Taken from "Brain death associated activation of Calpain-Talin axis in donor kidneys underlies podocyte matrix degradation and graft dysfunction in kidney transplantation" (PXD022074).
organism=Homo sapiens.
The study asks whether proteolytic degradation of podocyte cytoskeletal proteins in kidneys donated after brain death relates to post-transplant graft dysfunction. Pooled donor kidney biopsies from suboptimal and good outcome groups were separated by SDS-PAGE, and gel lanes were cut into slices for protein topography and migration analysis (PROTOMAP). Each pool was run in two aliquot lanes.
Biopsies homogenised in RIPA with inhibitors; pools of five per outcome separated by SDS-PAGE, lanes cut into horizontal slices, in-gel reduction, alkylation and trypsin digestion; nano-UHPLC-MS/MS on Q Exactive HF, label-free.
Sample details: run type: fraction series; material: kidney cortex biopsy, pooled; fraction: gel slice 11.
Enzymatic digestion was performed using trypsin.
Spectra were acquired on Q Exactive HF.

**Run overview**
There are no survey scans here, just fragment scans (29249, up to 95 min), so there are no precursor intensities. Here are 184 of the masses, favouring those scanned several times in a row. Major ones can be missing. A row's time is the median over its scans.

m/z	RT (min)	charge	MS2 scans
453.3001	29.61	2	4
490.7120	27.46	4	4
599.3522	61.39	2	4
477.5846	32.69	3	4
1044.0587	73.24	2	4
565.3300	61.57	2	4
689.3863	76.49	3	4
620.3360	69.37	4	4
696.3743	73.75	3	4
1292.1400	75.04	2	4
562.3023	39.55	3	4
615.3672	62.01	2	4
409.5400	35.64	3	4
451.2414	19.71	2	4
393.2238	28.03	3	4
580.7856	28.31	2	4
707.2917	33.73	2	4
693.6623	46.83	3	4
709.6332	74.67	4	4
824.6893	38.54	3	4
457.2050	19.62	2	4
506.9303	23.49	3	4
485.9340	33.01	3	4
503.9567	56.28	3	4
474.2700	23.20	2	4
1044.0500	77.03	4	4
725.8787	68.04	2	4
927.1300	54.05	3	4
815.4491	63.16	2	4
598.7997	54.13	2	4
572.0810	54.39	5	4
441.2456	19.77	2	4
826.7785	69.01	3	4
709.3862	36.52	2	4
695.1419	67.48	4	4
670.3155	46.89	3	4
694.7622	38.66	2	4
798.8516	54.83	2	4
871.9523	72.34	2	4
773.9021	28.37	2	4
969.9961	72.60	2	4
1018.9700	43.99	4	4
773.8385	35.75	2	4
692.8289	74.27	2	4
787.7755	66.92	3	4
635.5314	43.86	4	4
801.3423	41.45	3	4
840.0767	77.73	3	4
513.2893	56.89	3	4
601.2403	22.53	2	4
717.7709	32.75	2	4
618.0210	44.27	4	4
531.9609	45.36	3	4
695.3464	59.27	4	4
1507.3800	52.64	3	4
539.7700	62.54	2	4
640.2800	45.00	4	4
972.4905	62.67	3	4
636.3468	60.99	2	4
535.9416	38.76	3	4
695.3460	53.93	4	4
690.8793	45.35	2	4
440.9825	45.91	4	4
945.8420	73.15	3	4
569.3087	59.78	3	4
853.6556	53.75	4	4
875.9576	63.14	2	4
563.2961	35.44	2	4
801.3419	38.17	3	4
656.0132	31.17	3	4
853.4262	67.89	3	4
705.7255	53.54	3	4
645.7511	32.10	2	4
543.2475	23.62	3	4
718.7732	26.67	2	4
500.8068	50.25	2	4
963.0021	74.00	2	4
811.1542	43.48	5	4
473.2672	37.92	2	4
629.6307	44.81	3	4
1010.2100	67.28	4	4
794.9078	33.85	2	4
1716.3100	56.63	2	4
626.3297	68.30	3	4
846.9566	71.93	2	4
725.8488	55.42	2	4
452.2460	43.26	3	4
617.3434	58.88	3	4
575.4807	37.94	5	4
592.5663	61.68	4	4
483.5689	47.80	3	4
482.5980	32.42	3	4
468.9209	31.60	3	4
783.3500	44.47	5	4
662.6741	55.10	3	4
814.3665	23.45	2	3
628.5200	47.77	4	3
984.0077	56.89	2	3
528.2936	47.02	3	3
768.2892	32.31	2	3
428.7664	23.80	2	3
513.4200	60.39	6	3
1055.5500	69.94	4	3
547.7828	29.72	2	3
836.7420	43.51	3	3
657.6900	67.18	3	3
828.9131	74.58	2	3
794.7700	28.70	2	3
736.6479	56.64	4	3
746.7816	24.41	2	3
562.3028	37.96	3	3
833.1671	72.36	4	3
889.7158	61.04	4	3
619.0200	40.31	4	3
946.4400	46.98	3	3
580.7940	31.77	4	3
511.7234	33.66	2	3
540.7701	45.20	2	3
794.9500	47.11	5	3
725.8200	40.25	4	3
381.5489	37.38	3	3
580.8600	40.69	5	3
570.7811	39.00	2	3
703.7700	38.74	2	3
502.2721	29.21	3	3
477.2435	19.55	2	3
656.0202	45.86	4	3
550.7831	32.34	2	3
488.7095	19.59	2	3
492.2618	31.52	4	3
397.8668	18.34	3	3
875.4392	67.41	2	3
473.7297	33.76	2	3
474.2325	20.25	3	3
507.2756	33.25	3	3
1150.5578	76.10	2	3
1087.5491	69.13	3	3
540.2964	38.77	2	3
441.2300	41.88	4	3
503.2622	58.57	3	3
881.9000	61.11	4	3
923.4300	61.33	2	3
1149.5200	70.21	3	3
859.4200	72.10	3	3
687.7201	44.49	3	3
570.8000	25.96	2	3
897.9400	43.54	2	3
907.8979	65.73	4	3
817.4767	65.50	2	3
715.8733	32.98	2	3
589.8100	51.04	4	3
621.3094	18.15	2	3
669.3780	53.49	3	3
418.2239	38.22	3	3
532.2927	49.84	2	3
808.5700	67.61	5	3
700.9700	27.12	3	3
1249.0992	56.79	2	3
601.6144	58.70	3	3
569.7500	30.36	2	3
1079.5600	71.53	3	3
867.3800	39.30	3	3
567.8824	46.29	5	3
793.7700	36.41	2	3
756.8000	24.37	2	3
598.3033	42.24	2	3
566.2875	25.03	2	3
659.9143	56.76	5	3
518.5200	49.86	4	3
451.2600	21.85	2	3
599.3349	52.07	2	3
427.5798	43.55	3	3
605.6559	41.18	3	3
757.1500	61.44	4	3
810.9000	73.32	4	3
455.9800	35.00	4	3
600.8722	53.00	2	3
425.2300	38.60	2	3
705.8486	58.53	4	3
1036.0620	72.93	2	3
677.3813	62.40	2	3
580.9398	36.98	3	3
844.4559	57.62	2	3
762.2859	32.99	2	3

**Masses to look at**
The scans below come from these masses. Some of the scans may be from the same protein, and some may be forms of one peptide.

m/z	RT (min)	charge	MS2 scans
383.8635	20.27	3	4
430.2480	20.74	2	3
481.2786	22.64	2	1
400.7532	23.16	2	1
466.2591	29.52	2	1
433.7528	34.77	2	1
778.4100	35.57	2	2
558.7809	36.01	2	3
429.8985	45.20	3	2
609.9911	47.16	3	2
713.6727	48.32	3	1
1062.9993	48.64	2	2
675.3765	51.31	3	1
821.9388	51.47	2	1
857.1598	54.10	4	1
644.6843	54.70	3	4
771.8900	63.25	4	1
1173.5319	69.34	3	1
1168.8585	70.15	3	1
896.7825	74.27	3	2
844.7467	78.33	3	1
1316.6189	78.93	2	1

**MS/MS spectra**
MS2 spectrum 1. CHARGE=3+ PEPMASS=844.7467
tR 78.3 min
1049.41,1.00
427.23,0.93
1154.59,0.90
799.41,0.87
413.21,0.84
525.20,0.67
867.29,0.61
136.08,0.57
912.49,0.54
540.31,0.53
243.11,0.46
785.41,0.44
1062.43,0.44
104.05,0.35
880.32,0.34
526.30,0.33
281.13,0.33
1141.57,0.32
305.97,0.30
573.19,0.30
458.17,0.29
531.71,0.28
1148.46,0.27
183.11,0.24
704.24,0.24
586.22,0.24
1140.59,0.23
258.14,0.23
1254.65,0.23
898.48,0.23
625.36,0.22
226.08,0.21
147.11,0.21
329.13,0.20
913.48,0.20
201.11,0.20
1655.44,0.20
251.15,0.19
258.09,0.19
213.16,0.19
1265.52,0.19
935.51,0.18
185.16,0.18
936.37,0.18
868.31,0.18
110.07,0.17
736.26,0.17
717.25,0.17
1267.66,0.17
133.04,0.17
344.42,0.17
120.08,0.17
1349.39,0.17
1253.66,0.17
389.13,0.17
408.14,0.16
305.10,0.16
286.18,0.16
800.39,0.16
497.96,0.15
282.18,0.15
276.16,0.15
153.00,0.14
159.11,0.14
ID: MPC[+57.0215]AEDYLSVVLNQLC[+71.0371]VLHEK 90%
From: Albumin (ALB, P02768)
Peak annotations: 147.11 y1, 276.16 y2, 413.21 y3, 526.30 y4, 625.36 y5, 799.41 y6, 912.49 y7, 1154.59 y9, 389.13 b3, 704.24 b6, 867.29 b7, 258.14 y2-H2O, 1049.41 b9-H2O, 1148.46 b10-H2O, 201.11 a2, 185.16 internal VL-CO, 213.16 internal VL, 251.15 internal LH, 258.09 internal PC[+57.0215], 329.13 internal PC[+57.0215]A, 408.14 internal EDY, 458.17 internal PC[+57.0215]AE, 573.19 internal PC[+57.0215]AED, 736.26 internal PC[+57.0215]AEDY, 104.05 imm M, 110.07 imm H, 133.04 imm C(cam), 136.08 imm Y

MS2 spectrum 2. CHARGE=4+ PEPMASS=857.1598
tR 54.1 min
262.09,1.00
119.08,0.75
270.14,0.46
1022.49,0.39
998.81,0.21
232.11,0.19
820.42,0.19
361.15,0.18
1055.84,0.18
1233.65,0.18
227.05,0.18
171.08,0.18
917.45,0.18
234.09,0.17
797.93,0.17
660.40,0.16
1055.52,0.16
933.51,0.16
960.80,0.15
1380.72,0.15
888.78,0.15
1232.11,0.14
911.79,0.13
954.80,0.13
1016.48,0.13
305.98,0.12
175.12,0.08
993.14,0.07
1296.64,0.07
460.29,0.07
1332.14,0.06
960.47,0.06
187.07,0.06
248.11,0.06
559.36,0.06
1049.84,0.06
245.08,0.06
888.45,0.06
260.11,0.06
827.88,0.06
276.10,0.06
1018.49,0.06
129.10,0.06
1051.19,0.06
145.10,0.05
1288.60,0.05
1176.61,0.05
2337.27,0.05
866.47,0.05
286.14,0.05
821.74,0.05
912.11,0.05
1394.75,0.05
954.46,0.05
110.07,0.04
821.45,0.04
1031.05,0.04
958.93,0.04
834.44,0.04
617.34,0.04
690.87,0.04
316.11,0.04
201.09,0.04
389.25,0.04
ID: no confident match

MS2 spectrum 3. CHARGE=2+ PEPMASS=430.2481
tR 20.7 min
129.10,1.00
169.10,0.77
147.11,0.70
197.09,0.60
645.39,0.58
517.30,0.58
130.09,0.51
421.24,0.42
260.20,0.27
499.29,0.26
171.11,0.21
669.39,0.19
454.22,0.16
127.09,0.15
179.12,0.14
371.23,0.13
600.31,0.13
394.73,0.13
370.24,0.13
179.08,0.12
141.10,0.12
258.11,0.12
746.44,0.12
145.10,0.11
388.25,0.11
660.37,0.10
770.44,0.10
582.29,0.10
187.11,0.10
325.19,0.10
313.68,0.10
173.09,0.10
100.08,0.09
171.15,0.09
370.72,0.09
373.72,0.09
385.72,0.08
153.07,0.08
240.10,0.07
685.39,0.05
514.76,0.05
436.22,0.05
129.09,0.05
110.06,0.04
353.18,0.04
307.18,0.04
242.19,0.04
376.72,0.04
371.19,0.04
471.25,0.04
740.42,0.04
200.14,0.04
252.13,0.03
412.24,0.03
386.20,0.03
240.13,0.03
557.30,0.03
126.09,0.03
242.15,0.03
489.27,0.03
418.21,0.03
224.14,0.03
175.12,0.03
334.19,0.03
ID: [+42.0106]-ATKEQLK 90%
From: Albumin (ALB, P02768)
Peak annotations: 147.11 y1, 260.20 y2, 388.25 y3, 517.30 y4, 645.39 y5, 746.44 y6, 373.72 y6^2, 129.10 y1-H2O, 130.09 y1-NH3, 242.19 y2-H2O, 370.24 y3-H2O, 371.23 y3-NH3, 499.29 y4-H2O, 197.09 b2-H2O, 325.19 b3-H2O, 582.29 b5-H2O, 187.11 a2, 421.24 precursor-H2O^2, 240.10 internal EQ-H2O, 242.15 internal QL, 258.11 internal EQ, 386.20 internal KEQ

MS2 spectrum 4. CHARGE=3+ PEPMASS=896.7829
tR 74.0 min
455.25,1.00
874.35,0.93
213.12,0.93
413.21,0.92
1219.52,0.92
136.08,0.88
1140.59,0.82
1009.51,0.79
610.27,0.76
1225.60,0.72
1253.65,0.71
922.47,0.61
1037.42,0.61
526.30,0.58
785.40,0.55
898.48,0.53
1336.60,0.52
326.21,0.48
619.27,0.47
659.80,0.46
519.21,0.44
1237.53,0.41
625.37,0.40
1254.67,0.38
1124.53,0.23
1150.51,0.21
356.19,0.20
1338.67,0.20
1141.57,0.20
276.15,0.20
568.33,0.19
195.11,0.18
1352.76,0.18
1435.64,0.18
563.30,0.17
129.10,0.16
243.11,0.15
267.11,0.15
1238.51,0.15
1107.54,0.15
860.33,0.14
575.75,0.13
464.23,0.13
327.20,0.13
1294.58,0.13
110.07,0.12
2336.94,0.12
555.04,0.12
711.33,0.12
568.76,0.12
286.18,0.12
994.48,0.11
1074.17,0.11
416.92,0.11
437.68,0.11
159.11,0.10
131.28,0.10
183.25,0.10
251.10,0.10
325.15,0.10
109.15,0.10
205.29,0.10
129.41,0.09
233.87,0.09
ID: R[+14.0157]MPC[+57.0215]AEDYLSVVLNQLC[+57.0215]VLHEK 30%; else RMPC[+57.0215]AE[+14.0157]DYLSVVLNQLC[+57.0215]VLHEK 30%; else RMPC[+57.0215]AED[+14.0157]YLSVVLNQLC[+57.0215]VLHEK 25%
From: Albumin (ALB, P02768)
Peak annotations under the best match: 276.15 y2, 413.21 y3, 526.30 y4, 625.37 y5, 785.40 y6, 898.48 y7, 1140.59 y9, 874.35 b7, 437.68 b7^2, 1037.42 b8, 519.21 b8^2, 1150.51 b9, 575.75 b9^2, 1237.53 b10, 619.27 b10^2, 1336.60 b11, 129.10 y1-H2O, 1009.51 y8-NH3, 1219.52 b10-H2O, 610.27 b10-H2O^2, 659.80 b11-H2O^2, 243.11 internal NQ, 267.11 internal HE, 286.18 internal SVV, 327.20 internal VLN, 356.19 internal LNQ, 110.07 imm H, 136.08 imm Y

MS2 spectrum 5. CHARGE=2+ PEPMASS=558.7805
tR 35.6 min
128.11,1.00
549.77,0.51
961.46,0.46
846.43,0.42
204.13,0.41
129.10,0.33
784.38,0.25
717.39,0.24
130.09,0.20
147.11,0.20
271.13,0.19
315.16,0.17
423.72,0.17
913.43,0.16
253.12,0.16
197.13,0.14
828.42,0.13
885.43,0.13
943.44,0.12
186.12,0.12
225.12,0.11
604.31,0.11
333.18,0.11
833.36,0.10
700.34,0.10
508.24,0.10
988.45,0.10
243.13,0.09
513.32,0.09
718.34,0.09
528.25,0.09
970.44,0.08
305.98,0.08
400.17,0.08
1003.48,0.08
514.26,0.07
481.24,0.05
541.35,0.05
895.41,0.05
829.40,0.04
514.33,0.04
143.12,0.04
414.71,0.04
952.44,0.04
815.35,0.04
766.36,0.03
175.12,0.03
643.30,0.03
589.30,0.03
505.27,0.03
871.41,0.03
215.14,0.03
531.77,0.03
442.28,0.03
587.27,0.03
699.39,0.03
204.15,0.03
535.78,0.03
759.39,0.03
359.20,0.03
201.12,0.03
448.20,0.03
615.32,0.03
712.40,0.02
ID: [+42.0106]-LDELRDEGK 85%
From: Albumin (ALB, P02768)
Peak annotations: 147.11 y1, 204.13 y2, 333.18 y3, 448.20 y4, 604.31 y5, 717.39 y6, 359.20 y6^2, 846.43 y7, 423.72 y7^2, 961.46 y8, 481.24 y8^2, 271.13 b2, 400.17 b3, 784.38 b6, 913.43 b7, 970.44 b8, 129.10 y1-H2O, 130.09 y1-NH3, 186.12 y2-H2O, 315.16 y3-H2O, 587.27 y5-NH3, 699.39 y6-H2O, 828.42 y7-H2O, 829.40 y7-NH3, 414.71 y7-H2O^2, 943.44 y8-H2O, 253.12 b2-H2O, 895.41 b7-H2O, 952.44 b8-H2O, 128.11 a1, 243.13 a2, 885.43 a7, 549.77 precursor-H2O^2

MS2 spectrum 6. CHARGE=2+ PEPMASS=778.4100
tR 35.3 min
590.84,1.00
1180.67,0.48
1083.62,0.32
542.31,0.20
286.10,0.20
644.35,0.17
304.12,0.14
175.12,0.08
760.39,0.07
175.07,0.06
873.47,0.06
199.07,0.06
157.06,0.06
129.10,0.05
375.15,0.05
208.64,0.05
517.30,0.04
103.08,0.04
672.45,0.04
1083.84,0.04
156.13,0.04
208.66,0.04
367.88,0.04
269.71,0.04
ID: not identified

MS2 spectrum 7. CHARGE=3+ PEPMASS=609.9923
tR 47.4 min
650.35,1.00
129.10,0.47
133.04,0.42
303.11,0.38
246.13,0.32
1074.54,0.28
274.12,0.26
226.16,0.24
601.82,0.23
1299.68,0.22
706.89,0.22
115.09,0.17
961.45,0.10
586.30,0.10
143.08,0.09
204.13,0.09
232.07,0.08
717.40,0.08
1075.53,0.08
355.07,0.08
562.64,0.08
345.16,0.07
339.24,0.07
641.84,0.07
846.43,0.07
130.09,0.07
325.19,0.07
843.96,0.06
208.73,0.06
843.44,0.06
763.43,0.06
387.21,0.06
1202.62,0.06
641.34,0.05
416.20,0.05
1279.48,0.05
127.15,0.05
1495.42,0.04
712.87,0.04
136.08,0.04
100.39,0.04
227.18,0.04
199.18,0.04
Relative to scan 5, this peptide measures about 711.41 Da heavier. Recurring here: scan 5's y2, y6, y7 and y8.
ID: AAC[+57.0215]LLPKLDELRDEGK 99%
From: Albumin (ALB, P02768)
Peak annotations: 204.13 y2, 717.40 y6, 846.43 y7, 961.45 y8, 1074.54 y9, 1202.62 y10, 601.82 y10^2, 1299.68 y11, 650.35 y11^2, 706.89 y12^2, 763.43 y13^2, 843.44 y14^2, 562.64 y14^3, 143.08 b2, 303.11 b3, 416.20 b4, 129.10 y1-H2O, 130.09 y1-NH3, 586.30 y5-H2O, 641.34 y11-H2O^2, 641.84 y11-NH3^2, 115.09 a2, 226.16 internal PK, 232.07 internal AC[+57.0215], 246.13 internal C[+57.0215]L-CO, 274.12 internal C[+57.0215]L, 339.24 internal LPK, 345.16 internal AC[+57.0215]L, 387.21 internal C[+57.0215]LL, 133.04 imm C(cam)

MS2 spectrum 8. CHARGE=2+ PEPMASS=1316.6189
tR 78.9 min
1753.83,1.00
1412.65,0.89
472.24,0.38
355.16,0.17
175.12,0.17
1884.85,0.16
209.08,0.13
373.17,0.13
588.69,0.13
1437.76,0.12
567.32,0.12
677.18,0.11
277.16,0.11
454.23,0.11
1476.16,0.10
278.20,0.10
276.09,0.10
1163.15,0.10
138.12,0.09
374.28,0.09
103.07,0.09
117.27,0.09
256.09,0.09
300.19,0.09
ID: GDTVVIYMPMIPQAMYTMLAC[+57.0215]AR 90%
From: Acyl-CoA synthetase short-chain family member 3, mitochondrial (ACSS3, Q9H6R3)
Peak annotations: 175.12 y1, 1412.65 y12, 1753.83 y15, 1884.85 y16, 373.17 b4, 472.24 b5, 256.09 b3-H2O, 355.16 b4-H2O, 454.23 b5-H2O, 567.32 b6-H2O, 277.16 internal IY, 300.19 internal TVV

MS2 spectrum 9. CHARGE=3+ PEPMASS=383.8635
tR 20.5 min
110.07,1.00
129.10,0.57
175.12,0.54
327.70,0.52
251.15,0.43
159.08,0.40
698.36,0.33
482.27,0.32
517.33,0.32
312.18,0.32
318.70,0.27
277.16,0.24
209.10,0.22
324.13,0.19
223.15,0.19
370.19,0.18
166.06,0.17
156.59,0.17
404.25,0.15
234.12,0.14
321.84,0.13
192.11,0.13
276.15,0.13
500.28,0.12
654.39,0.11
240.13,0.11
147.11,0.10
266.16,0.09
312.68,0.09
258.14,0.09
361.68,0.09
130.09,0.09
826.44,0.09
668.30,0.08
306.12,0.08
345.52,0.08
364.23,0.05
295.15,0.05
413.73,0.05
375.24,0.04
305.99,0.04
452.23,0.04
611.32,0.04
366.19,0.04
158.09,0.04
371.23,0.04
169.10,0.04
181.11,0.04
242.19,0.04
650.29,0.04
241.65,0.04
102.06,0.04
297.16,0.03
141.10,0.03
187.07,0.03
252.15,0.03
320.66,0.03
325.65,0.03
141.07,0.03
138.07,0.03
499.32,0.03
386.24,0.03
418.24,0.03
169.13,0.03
ID: DAHKSEVAHR 99%
From: Albumin (ALB, P02768)
Peak annotations: 175.12 y1, 312.18 y2, 156.59 y2^2, 192.11 y3^2, 241.65 y4^2, 611.32 y5, 698.36 y6, 826.44 y7, 413.73 y7^2, 276.15 y7^3, 321.84 y8^3, 345.52 y9^3, 187.07 b2, 324.13 b3, 452.23 b4, 668.30 b6, 158.09 y1-NH3, 295.15 y2-NH3, 366.19 y3-NH3, 297.16 y5-H2O^2, 306.12 b3-H2O, 650.29 b6-H2O, 325.65 b6-H2O^2, 159.08 a2, 181.11 internal AH-CO, 209.10 internal AH, 266.16 internal HK, 102.06 imm E, 110.07 imm H

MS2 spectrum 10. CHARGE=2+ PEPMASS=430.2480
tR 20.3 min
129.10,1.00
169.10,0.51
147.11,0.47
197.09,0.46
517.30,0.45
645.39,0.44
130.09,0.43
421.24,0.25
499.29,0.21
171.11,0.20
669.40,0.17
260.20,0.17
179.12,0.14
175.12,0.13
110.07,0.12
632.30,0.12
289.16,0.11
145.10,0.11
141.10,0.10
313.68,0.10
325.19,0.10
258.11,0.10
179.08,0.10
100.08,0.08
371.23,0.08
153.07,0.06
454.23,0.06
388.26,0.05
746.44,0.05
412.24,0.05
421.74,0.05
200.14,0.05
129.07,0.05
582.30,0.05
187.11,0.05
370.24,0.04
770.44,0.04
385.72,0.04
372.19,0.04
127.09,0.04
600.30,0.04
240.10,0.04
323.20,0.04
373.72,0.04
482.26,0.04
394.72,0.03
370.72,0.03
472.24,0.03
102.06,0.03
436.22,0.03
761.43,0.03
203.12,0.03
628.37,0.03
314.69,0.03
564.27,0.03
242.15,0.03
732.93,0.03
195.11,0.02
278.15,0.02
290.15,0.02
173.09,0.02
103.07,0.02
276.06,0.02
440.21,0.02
ID: not identified

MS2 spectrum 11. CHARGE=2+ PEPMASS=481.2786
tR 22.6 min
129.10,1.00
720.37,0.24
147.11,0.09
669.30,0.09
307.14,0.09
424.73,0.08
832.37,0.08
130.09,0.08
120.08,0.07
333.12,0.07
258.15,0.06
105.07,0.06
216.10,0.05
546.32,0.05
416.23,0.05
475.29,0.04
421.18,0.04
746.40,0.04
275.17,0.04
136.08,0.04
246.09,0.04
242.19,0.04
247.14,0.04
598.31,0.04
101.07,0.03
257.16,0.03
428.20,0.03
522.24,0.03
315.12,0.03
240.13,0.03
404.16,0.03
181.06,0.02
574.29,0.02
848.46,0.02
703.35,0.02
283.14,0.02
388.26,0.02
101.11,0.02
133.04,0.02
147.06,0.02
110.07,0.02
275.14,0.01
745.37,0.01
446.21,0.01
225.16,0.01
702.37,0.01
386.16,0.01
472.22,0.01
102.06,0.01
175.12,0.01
ID: LKC[+71.0371]ASLQK 90%
From: Albumin (ALB, P02768)
Peak annotations: 147.11 y1, 275.17 y2, 388.26 y3, 475.29 y4, 546.32 y5, 720.37 y6, 848.46 y7, 424.73 y7^2, 242.19 b2, 416.23 b3, 129.10 y1-H2O, 130.09 y1-NH3, 257.16 y2-H2O, 258.15 y2-NH3, 702.37 y6-H2O, 703.35 y6-NH3, 225.16 b2-NH3, 333.12 internal C[+71.0371]AS, 446.21 internal C[+71.0371]ASL, 101.07 imm Q, 101.11 imm K

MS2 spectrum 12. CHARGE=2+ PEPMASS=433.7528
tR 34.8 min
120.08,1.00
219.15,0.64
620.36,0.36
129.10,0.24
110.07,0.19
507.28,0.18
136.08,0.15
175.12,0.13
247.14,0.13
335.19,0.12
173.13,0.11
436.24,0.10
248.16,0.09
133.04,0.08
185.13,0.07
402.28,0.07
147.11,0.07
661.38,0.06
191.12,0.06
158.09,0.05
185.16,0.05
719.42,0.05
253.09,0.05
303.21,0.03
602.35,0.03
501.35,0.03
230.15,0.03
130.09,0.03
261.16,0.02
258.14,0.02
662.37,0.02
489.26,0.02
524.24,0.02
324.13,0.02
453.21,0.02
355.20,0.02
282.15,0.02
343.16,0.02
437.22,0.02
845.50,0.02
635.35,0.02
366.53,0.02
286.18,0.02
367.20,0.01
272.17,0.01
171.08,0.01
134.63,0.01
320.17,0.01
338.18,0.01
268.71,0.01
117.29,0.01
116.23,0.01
ID: FVIATSTK 99%
From: Large ribosomal subunit protein eL6 (RPL6, Q02878)
Peak annotations: 147.11 y1, 248.16 y2, 335.19 y3, 436.24 y4, 507.28 y5, 620.36 y6, 247.14 b2, 129.10 y1-H2O, 130.09 y1-NH3, 230.15 y2-H2O, 489.26 y5-H2O, 602.35 y6-H2O, 219.15 a2, 185.13 internal IA, 120.08 imm F
Probable second peptide in the scan: SLHDALC[+57.0215]VVKR/3 at m/z 433.24, with 175.12 y1, 303.21 y2, 402.28 y3, 453.21 b4, 501.35 y4, 661.38 y5, 845.50 y7

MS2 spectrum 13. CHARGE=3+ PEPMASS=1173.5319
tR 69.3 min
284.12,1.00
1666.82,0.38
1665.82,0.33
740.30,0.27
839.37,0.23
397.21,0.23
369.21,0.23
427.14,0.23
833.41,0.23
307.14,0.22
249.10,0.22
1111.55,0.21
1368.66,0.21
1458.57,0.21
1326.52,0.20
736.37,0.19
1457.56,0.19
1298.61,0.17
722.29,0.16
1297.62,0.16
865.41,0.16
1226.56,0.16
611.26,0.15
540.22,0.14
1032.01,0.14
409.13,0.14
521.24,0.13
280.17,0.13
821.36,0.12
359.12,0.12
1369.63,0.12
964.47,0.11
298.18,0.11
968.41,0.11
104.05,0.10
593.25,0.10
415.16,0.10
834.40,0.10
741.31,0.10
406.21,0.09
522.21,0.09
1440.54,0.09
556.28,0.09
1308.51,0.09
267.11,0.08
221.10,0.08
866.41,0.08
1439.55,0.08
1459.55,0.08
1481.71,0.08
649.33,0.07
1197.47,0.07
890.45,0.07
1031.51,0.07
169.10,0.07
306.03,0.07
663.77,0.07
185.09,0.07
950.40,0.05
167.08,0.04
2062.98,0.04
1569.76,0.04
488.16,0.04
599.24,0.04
ID: [+42.0106]-SHC[+57.0215]IAEVENDEMPADLPSLAADFVESKDVC[+57.0215]K 90%
From: Albumin (ALB, P02768)
Peak annotations: 307.14 y2, 406.21 y3, 521.24 y4, 649.33 y5, 736.37 y6, 865.41 y7, 964.47 y8, 1111.55 y9, 556.28 y9^2, 1226.56 y10, 1297.62 y11, 1368.66 y12, 1481.71 y13, 1665.82 y15, 833.41 y15^2, 1031.51 y19^2, 267.11 b2, 427.14 b3, 540.22 b4, 611.26 b5, 740.30 b6, 839.37 b7, 968.41 b8, 1197.47 b10, 599.24 b10^2, 1326.52 b11, 663.77 b11^2, 1457.56 b12, 249.10 b2-H2O, 409.13 b3-H2O, 522.21 b4-H2O, 593.25 b5-H2O, 722.29 b6-H2O, 821.36 b7-H2O, 950.40 b8-H2O, 1308.51 b11-H2O, 1439.55 b12-H2O, 1440.54 b12-NH3, 167.08 internal PS-H2O, 169.10 internal PA, 185.09 internal PS, 280.17 internal LPS-H2O, 284.12 internal PAD, 298.18 internal LPS, 359.12 internal END, 369.21 internal PSLA, 397.21 internal PADL, 415.16 internal MPAD, 488.16 internal ENDE, 104.05 imm M, 1032.01 y19^2 iso1, 1458.57 b12 iso1, 1666.82 y15 iso1

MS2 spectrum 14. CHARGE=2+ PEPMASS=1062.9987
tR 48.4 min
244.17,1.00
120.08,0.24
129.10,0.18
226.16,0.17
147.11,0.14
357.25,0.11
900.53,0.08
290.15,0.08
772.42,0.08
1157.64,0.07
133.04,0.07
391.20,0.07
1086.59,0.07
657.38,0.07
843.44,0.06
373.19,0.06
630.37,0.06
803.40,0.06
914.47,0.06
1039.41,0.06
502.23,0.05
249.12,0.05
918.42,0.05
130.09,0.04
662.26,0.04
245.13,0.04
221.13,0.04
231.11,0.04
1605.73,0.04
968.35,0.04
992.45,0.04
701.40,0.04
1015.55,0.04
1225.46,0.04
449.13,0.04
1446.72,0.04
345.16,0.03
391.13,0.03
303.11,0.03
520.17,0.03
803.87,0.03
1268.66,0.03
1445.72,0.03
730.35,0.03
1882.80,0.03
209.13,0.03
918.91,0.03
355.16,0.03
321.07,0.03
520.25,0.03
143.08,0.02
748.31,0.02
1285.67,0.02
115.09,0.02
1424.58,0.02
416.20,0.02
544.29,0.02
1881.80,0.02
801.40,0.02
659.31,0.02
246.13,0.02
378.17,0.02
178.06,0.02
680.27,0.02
ID: AAFTEC[+57.0215]C[+57.0215]QAADKAAC[+57.0215]LLPK 99%
From: Albumin (ALB, P02768)
Peak annotations: 147.11 y1, 244.17 y2, 357.25 y3, 630.37 y5, 701.40 y6, 900.53 y8, 1015.55 y9, 1086.59 y10, 1157.64 y11, 1285.67 y12, 1445.72 y13, 1605.73 y14, 803.40 y14^2, 918.42 y16^2, 143.08 b2, 290.15 b3, 391.20 b4, 520.25 b5, 680.27 b6, 968.35 b8, 1039.41 b9, 1225.46 b11, 1424.58 b13, 748.31 b14^2, 1881.80 b17, 129.10 y1-H2O, 130.09 y1-NH3, 226.16 y2-H2O, 1268.66 y12-NH3, 373.19 b4-H2O, 502.23 b5-H2O, 662.26 b6-H2O, 115.09 a2, 221.13 internal FT-CO, 231.11 internal FT-H2O, 249.12 internal FT, 303.11 internal AAC[+57.0215], 321.07 internal C[+57.0215]C[+57.0215], 345.16 internal AC[+57.0215]L, 378.17 internal FTE, 391.13 internal TEC[+57.0215], 416.20 internal AAC[+57.0215]L, 449.13 internal C[+57.0215]C[+57.0215]Q, 120.08 imm F, 133.04 imm C(cam), 1446.72 y13 iso1, 1882.80 b17 iso1

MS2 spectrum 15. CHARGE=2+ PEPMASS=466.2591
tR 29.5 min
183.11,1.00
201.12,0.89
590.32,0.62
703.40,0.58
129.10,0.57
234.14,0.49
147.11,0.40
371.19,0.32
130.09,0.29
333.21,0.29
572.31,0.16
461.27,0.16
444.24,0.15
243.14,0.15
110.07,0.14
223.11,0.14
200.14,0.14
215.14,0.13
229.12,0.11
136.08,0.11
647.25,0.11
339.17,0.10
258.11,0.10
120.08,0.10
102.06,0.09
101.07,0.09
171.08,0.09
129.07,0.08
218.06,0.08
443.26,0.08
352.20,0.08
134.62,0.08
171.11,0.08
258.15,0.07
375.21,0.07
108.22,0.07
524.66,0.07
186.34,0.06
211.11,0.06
ID: EVLEQVSK 99%
From: Acyl-CoA synthetase short-chain family member 3, mitochondrial (ACSS3, Q9H6R3)
Peak annotations: 147.11 y1, 234.14 y2, 333.21 y3, 461.27 y4, 590.32 y5, 703.40 y6, 352.20 y6^2, 229.12 b2, 129.10 y1-H2O, 130.09 y1-NH3, 443.26 y4-H2O, 444.24 y4-NH3, 572.31 y5-H2O, 211.11 b2-H2O, 102.06 a1, 201.12 a2, 215.14 internal LE-CO, 243.14 internal LE, 258.11 internal EQ, 371.19 internal LEQ, 101.07 imm Q

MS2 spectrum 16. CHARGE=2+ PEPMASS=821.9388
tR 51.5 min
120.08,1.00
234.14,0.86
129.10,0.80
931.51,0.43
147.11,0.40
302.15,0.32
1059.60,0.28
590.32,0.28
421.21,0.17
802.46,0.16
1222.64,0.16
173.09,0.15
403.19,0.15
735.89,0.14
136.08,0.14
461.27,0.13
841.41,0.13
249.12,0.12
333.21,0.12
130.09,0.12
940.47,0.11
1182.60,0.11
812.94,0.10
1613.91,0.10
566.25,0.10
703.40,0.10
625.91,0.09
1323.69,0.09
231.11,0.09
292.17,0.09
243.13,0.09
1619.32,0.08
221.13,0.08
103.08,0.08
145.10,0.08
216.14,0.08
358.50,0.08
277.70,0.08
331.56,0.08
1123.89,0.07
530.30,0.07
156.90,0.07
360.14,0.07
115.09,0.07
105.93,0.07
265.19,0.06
Compared with scan 15, the neutral mass is about 711.36 Da heavier. The peaks in common include scan 15's y1, y2, y3, y4, y5 and y6. Moved by the same mass: scan 15's b2 to 940.47 (b8 here).
ID: ATFTYKEVLEQVSK 99%
From: Acyl-CoA synthetase short-chain family member 3, mitochondrial (ACSS3, Q9H6R3)
Peak annotations: 147.11 y1, 234.14 y2, 333.21 y3, 461.27 y4, 590.32 y5, 703.40 y6, 802.46 y7, 931.51 y8, 1059.60 y9, 530.30 y9^2, 735.89 y12^2, 173.09 b2, 421.21 b4, 841.41 b7, 940.47 b8, 1182.60 b10, 129.10 y1-H2O, 130.09 y1-NH3, 216.14 y2-H2O, 302.15 b3-H2O, 403.19 b4-H2O, 566.25 b5-H2O, 145.10 a2, 292.17 a3, 812.94 precursor-H2O^2, 221.13 internal TF-CO, 231.11 internal TF-H2O, 243.13 internal LE, 249.12 internal TF, 120.08 imm F, 136.08 imm Y

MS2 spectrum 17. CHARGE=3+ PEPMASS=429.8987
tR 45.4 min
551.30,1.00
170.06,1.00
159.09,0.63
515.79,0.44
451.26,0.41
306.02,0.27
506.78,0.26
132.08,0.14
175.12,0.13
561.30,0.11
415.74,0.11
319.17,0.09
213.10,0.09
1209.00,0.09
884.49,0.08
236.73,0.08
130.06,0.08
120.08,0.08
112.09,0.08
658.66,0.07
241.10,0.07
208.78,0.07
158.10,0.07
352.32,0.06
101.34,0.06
ID: WAEALREISGR 99%
From: V-type proton ATPase catalytic subunit A (ATP6V1A, P38606)
Peak annotations: 175.12 y1, 319.17 y3, 561.30 y5, 415.74 y7^2, 451.26 y8^2, 515.79 y9^2, 551.30 y10^2, 884.49 y8-NH3, 506.78 y9-H2O^2, 112.09 imm R-NH3, 159.09 imm W

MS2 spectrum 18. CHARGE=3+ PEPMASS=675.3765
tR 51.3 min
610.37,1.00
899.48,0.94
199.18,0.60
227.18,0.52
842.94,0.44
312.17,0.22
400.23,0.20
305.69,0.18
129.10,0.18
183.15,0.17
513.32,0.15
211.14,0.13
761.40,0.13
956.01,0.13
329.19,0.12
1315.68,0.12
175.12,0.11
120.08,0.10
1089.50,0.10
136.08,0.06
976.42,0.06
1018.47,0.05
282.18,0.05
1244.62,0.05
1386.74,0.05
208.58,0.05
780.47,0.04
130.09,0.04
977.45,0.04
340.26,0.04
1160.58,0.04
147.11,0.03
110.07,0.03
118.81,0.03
ID: ILIYNRPNMEAVPLAPGR 99%
From: Acyl-CoA synthetase short-chain family member 3, mitochondrial (ACSS3, Q9H6R3)
Peak annotations: 175.12 y1, 329.19 y3, 400.23 y4, 513.32 y5, 610.37 y6, 305.69 y6^2, 780.47 y8, 761.40 y14^2, 842.94 y15^2, 899.48 y16^2, 956.01 y17^2, 227.18 b2, 340.26 b3, 1315.68 b11, 312.17 y3-NH3, 199.18 a2, 183.15 internal PL-CO, 211.14 internal PL, 282.18 internal PLA, 136.08 imm Y

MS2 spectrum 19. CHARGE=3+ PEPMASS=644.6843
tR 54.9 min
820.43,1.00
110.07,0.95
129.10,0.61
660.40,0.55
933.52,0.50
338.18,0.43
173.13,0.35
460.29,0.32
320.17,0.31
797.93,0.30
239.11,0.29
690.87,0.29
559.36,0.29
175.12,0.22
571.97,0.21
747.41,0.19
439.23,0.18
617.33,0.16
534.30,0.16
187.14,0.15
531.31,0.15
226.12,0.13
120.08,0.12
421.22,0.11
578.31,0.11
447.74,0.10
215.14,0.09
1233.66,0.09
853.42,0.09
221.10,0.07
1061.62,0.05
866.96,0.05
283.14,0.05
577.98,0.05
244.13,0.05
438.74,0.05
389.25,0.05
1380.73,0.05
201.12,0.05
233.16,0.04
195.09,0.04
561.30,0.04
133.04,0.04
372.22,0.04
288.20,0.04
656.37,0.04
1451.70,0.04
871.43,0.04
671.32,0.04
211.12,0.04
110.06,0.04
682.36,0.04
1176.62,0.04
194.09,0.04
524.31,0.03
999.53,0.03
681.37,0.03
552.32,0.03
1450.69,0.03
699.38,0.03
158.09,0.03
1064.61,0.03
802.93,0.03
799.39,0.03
ID: SLHTLFGDKLC[+57.0215]TVATLR 99%
From: Albumin (ALB, P02768)
Peak annotations: 175.12 y1, 288.20 y2, 389.25 y3, 460.29 y4, 559.36 y5, 660.40 y6, 820.43 y7, 933.52 y8, 1061.62 y9, 531.31 y9^2, 1233.66 y11, 617.33 y11^2, 1380.73 y12, 690.87 y12^2, 747.41 y13^2, 797.93 y14^2, 201.12 b2, 338.18 b3, 439.23 b4, 552.32 b5, 699.38 b6, 871.43 b8, 999.53 b9, 158.09 y1-NH3, 372.22 y3-NH3, 682.36 y12-NH3^2, 320.17 b3-H2O, 421.22 b4-H2O, 534.30 b5-H2O, 681.37 b6-H2O, 853.42 b8-H2O, 173.13 a2, 187.14 internal TL-CO, 211.12 internal HT-CO, 215.14 internal TL, 221.10 internal HT-H2O, 239.11 internal HT, 244.13 internal DK, 110.07 imm H, 120.08 imm F, 133.04 imm C(cam)

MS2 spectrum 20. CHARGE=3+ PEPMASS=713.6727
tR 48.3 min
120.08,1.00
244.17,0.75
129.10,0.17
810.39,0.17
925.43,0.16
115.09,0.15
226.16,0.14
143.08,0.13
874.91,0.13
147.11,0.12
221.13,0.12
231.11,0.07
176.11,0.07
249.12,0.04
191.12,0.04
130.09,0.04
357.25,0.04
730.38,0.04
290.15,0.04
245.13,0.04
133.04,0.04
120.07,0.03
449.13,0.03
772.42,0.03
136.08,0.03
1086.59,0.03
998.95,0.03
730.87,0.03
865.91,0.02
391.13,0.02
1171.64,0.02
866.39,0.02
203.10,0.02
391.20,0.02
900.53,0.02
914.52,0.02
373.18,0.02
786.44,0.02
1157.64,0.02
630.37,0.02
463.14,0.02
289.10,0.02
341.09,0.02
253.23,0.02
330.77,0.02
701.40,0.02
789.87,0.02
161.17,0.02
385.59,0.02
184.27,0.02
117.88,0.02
Relative to scan 14, the neutral mass is about 14.01 Da heavier. Shared peaks include scan 14's b4, y1, y2, y3, y5, y6, y8 and y11. Moved by the same mass, divided by the ion's charge: scan 14's y14^2 to 810.39, y16^2 to 925.43.
ID: AAFTEC[+57.0215]C[+71.0371]QAADKAAC[+57.0215]LLPK 70%
From: Albumin (ALB, P02768), if the peptide is right
Peak annotations: 147.11 y1, 244.17 y2, 357.25 y3, 630.37 y5, 701.40 y6, 900.53 y8, 1157.64 y11, 730.38 y13^2, 810.39 y14^2, 874.91 y15^2, 925.43 y16^2, 143.08 b2, 290.15 b3, 391.20 b4, 129.10 y1-H2O, 130.09 y1-NH3, 226.16 y2-H2O, 865.91 y15-H2O^2, 866.39 y15-NH3^2, 373.18 b4-H2O, 115.09 a2, 221.13 internal FT-CO, 231.11 internal FT-H2O, 249.12 internal FT, 391.13 internal TEC[+57.0215], 463.14 internal C[+57.0215]C[+71.0371]Q, 120.08 imm F, 133.04 imm C(cam)

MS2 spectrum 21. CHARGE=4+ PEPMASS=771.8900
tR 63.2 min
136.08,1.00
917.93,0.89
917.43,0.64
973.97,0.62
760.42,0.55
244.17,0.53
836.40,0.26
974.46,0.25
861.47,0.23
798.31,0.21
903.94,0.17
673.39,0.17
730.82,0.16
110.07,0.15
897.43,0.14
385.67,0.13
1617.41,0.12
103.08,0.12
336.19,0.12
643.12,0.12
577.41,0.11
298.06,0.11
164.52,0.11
ID: AQSHDC[+57.0215]VPVLSEHPLYILYTSGTTGLPK via the M+1 peak 50%; else AQ[+0.9840]SHDC[+57.0215]VPVLSEHPLYILYTSGTTGLPK 5%
From: Acyl-CoA synthetase short-chain family member 3, mitochondrial (ACSS3, Q9H6R3), if the peptide is right
Peak annotations under the best match: 244.17 y2, 673.39 y7, 760.42 y8, 861.47 y9, 798.31 b7, 730.82 b13^2, 917.43 b16^2, 973.97 b17^2, 110.07 imm H, 136.08 imm Y, 917.93 b16^2 iso1

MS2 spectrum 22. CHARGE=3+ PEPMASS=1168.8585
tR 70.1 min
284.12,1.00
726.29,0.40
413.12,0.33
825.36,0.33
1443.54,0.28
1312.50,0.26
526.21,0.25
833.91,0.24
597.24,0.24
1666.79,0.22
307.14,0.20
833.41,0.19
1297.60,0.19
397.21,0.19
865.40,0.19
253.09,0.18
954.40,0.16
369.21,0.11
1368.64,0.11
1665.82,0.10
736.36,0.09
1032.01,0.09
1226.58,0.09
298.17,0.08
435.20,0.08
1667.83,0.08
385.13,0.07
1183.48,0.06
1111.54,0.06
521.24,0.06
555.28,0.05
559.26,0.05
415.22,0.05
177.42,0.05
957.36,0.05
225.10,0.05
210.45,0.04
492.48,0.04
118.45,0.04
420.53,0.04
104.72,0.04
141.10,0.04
Relative to scan 13, this peptide measures about 14.02 Da lighter. The peaks in common include scan 13's y6, y7, y9, y10, y11, y12, y15 and y15^2. Shifted by that mass: that scan's b2 to 253.09, b3 to 413.12, b4 to 526.21, b5 to 597.24, b6 to 726.29.
ID: [+27.9949]-SHC[+57.0215]IAEVENDEMPADLPSLAADFVESKDVC[+57.0215]K 90%
From: Albumin (ALB, P02768)
Peak annotations: 307.14 y2, 521.24 y4, 736.36 y6, 865.40 y7, 1111.54 y9, 1226.58 y10, 1297.60 y11, 1368.64 y12, 1665.82 y15, 833.41 y15^2, 253.09 b2, 413.12 b3, 526.21 b4, 597.24 b5, 726.29 b6, 825.36 b7, 954.40 b8, 1183.48 b10, 1312.50 b11, 1443.54 b12, 225.10 a2, 385.13 a3, 284.12 internal PAD, 298.17 internal LPS, 369.21 internal PSLA, 397.21 internal PADL, 833.91 y15^2 iso1

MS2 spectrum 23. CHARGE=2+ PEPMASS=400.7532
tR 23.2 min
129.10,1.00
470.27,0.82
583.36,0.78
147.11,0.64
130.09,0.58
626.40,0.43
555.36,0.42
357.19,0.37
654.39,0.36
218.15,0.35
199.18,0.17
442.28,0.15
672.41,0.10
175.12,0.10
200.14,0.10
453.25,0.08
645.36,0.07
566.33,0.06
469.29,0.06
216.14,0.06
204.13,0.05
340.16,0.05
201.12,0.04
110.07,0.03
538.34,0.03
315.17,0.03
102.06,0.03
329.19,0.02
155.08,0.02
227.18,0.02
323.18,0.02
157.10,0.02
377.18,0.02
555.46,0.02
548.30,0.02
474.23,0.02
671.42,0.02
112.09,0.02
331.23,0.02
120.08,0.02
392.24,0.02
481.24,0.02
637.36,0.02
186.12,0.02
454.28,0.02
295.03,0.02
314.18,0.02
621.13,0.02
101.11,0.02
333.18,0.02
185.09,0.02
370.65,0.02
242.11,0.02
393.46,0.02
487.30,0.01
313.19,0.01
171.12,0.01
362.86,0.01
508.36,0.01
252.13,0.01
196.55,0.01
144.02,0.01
ID: KGNLK[+42.0106]AK 25%; else KGNK[+42.0106]LAK 25%; else [+42.0106]-KGNLKAK 10%; else RAEILAK 5%
From: Large ribosomal subunit protein eL6 (RPL6, Q02878), if the peptide is right
Peak annotations under the best match: 147.11 y1, 218.15 y2, 672.41 y6, 186.12 b2, 583.36 b5, 654.39 b6, 129.10 y1-H2O, 130.09 y1-NH3, 200.14 y2-H2O, 201.12 y2-NH3, 566.33 b5-NH3, 637.36 b6-NH3, 101.11 a1, 555.36 a5, 626.40 a6, 392.24 precursor-NH3^2

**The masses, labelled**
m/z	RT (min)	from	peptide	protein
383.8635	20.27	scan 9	DAHKSEVAHR	ALB
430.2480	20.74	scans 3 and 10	[+42.0106]-ATKEQLK	ALB
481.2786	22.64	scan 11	LKC[+71.0371]ASLQK	ALB
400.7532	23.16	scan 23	KGNLK[+42.0106]AK (only a guess)	RPL6, if the peptide is right
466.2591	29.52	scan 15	EVLEQVSK	ACSS3
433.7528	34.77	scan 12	FVIATSTK	RPL6
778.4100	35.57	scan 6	unknown	-
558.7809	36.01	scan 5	[+42.0106]-LDELRDEGK	ALB
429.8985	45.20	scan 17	WAEALREISGR	ATP6V1A
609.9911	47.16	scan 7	AAC[+57.0215]LLPKLDELRDEGK	ALB
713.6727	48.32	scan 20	AAFTEC[+57.0215]C[+71.0371]QAADKAAC[+57.0215]LLPK (uncertain)	ALB, if the peptide is right
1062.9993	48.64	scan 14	AAFTEC[+57.0215]C[+57.0215]QAADKAAC[+57.0215]LLPK	ALB
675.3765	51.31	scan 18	ILIYNRPNMEAVPLAPGR	ACSS3
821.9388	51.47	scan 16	ATFTYKEVLEQVSK	ACSS3
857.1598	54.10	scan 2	unknown	-
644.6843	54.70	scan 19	SLHTLFGDKLC[+57.0215]TVATLR	ALB
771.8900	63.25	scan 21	AQSHDC[+57.0215]VPVLSEHPLYILYTSGTTGLPK via the M+1 peak (uncertain)	ACSS3, if the peptide is right
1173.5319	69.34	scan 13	[+42.0106]-SHC[+57.0215]IAEVENDEMPADLPSLAADFVESKDVC[+57.0215]K	ALB
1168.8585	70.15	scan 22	[+27.9949]-SHC[+57.0215]IAEVENDEMPADLPSLAADFVESKDVC[+57.0215]K	ALB
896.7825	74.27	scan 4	R[+14.0157]MPC[+57.0215]AEDYLSVVLNQLC[+57.0215]VLHEK (site uncertain)	ALB
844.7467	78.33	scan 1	MPC[+57.0215]AEDYLSVVLNQLC[+71.0371]VLHEK	ALB
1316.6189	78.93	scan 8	GDTVVIYMPMIPQAMYTMLAC[+57.0215]AR	ACSS3

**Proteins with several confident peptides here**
- Scans 1, 3, 4, 5, 7, 9, 11, 13, 14, 19 and 22: 10 peptides of Albumin (ALB, P02768). These scans cover residues 25-34, 89-105, 187-214, 222-229, 311-341, 469-490 and 563-569 of its 609 residues. Scan 20 may belong here too.
- Scans 8, 15, 16 and 18: 4 peptides of Acyl-CoA synthetase short-chain family member 3, mitochondrial (ACSS3, Q9H6R3). These scans cover residues 142-155, 168-190 and 252-269 of its 686 residues. Scan 21 may belong here too.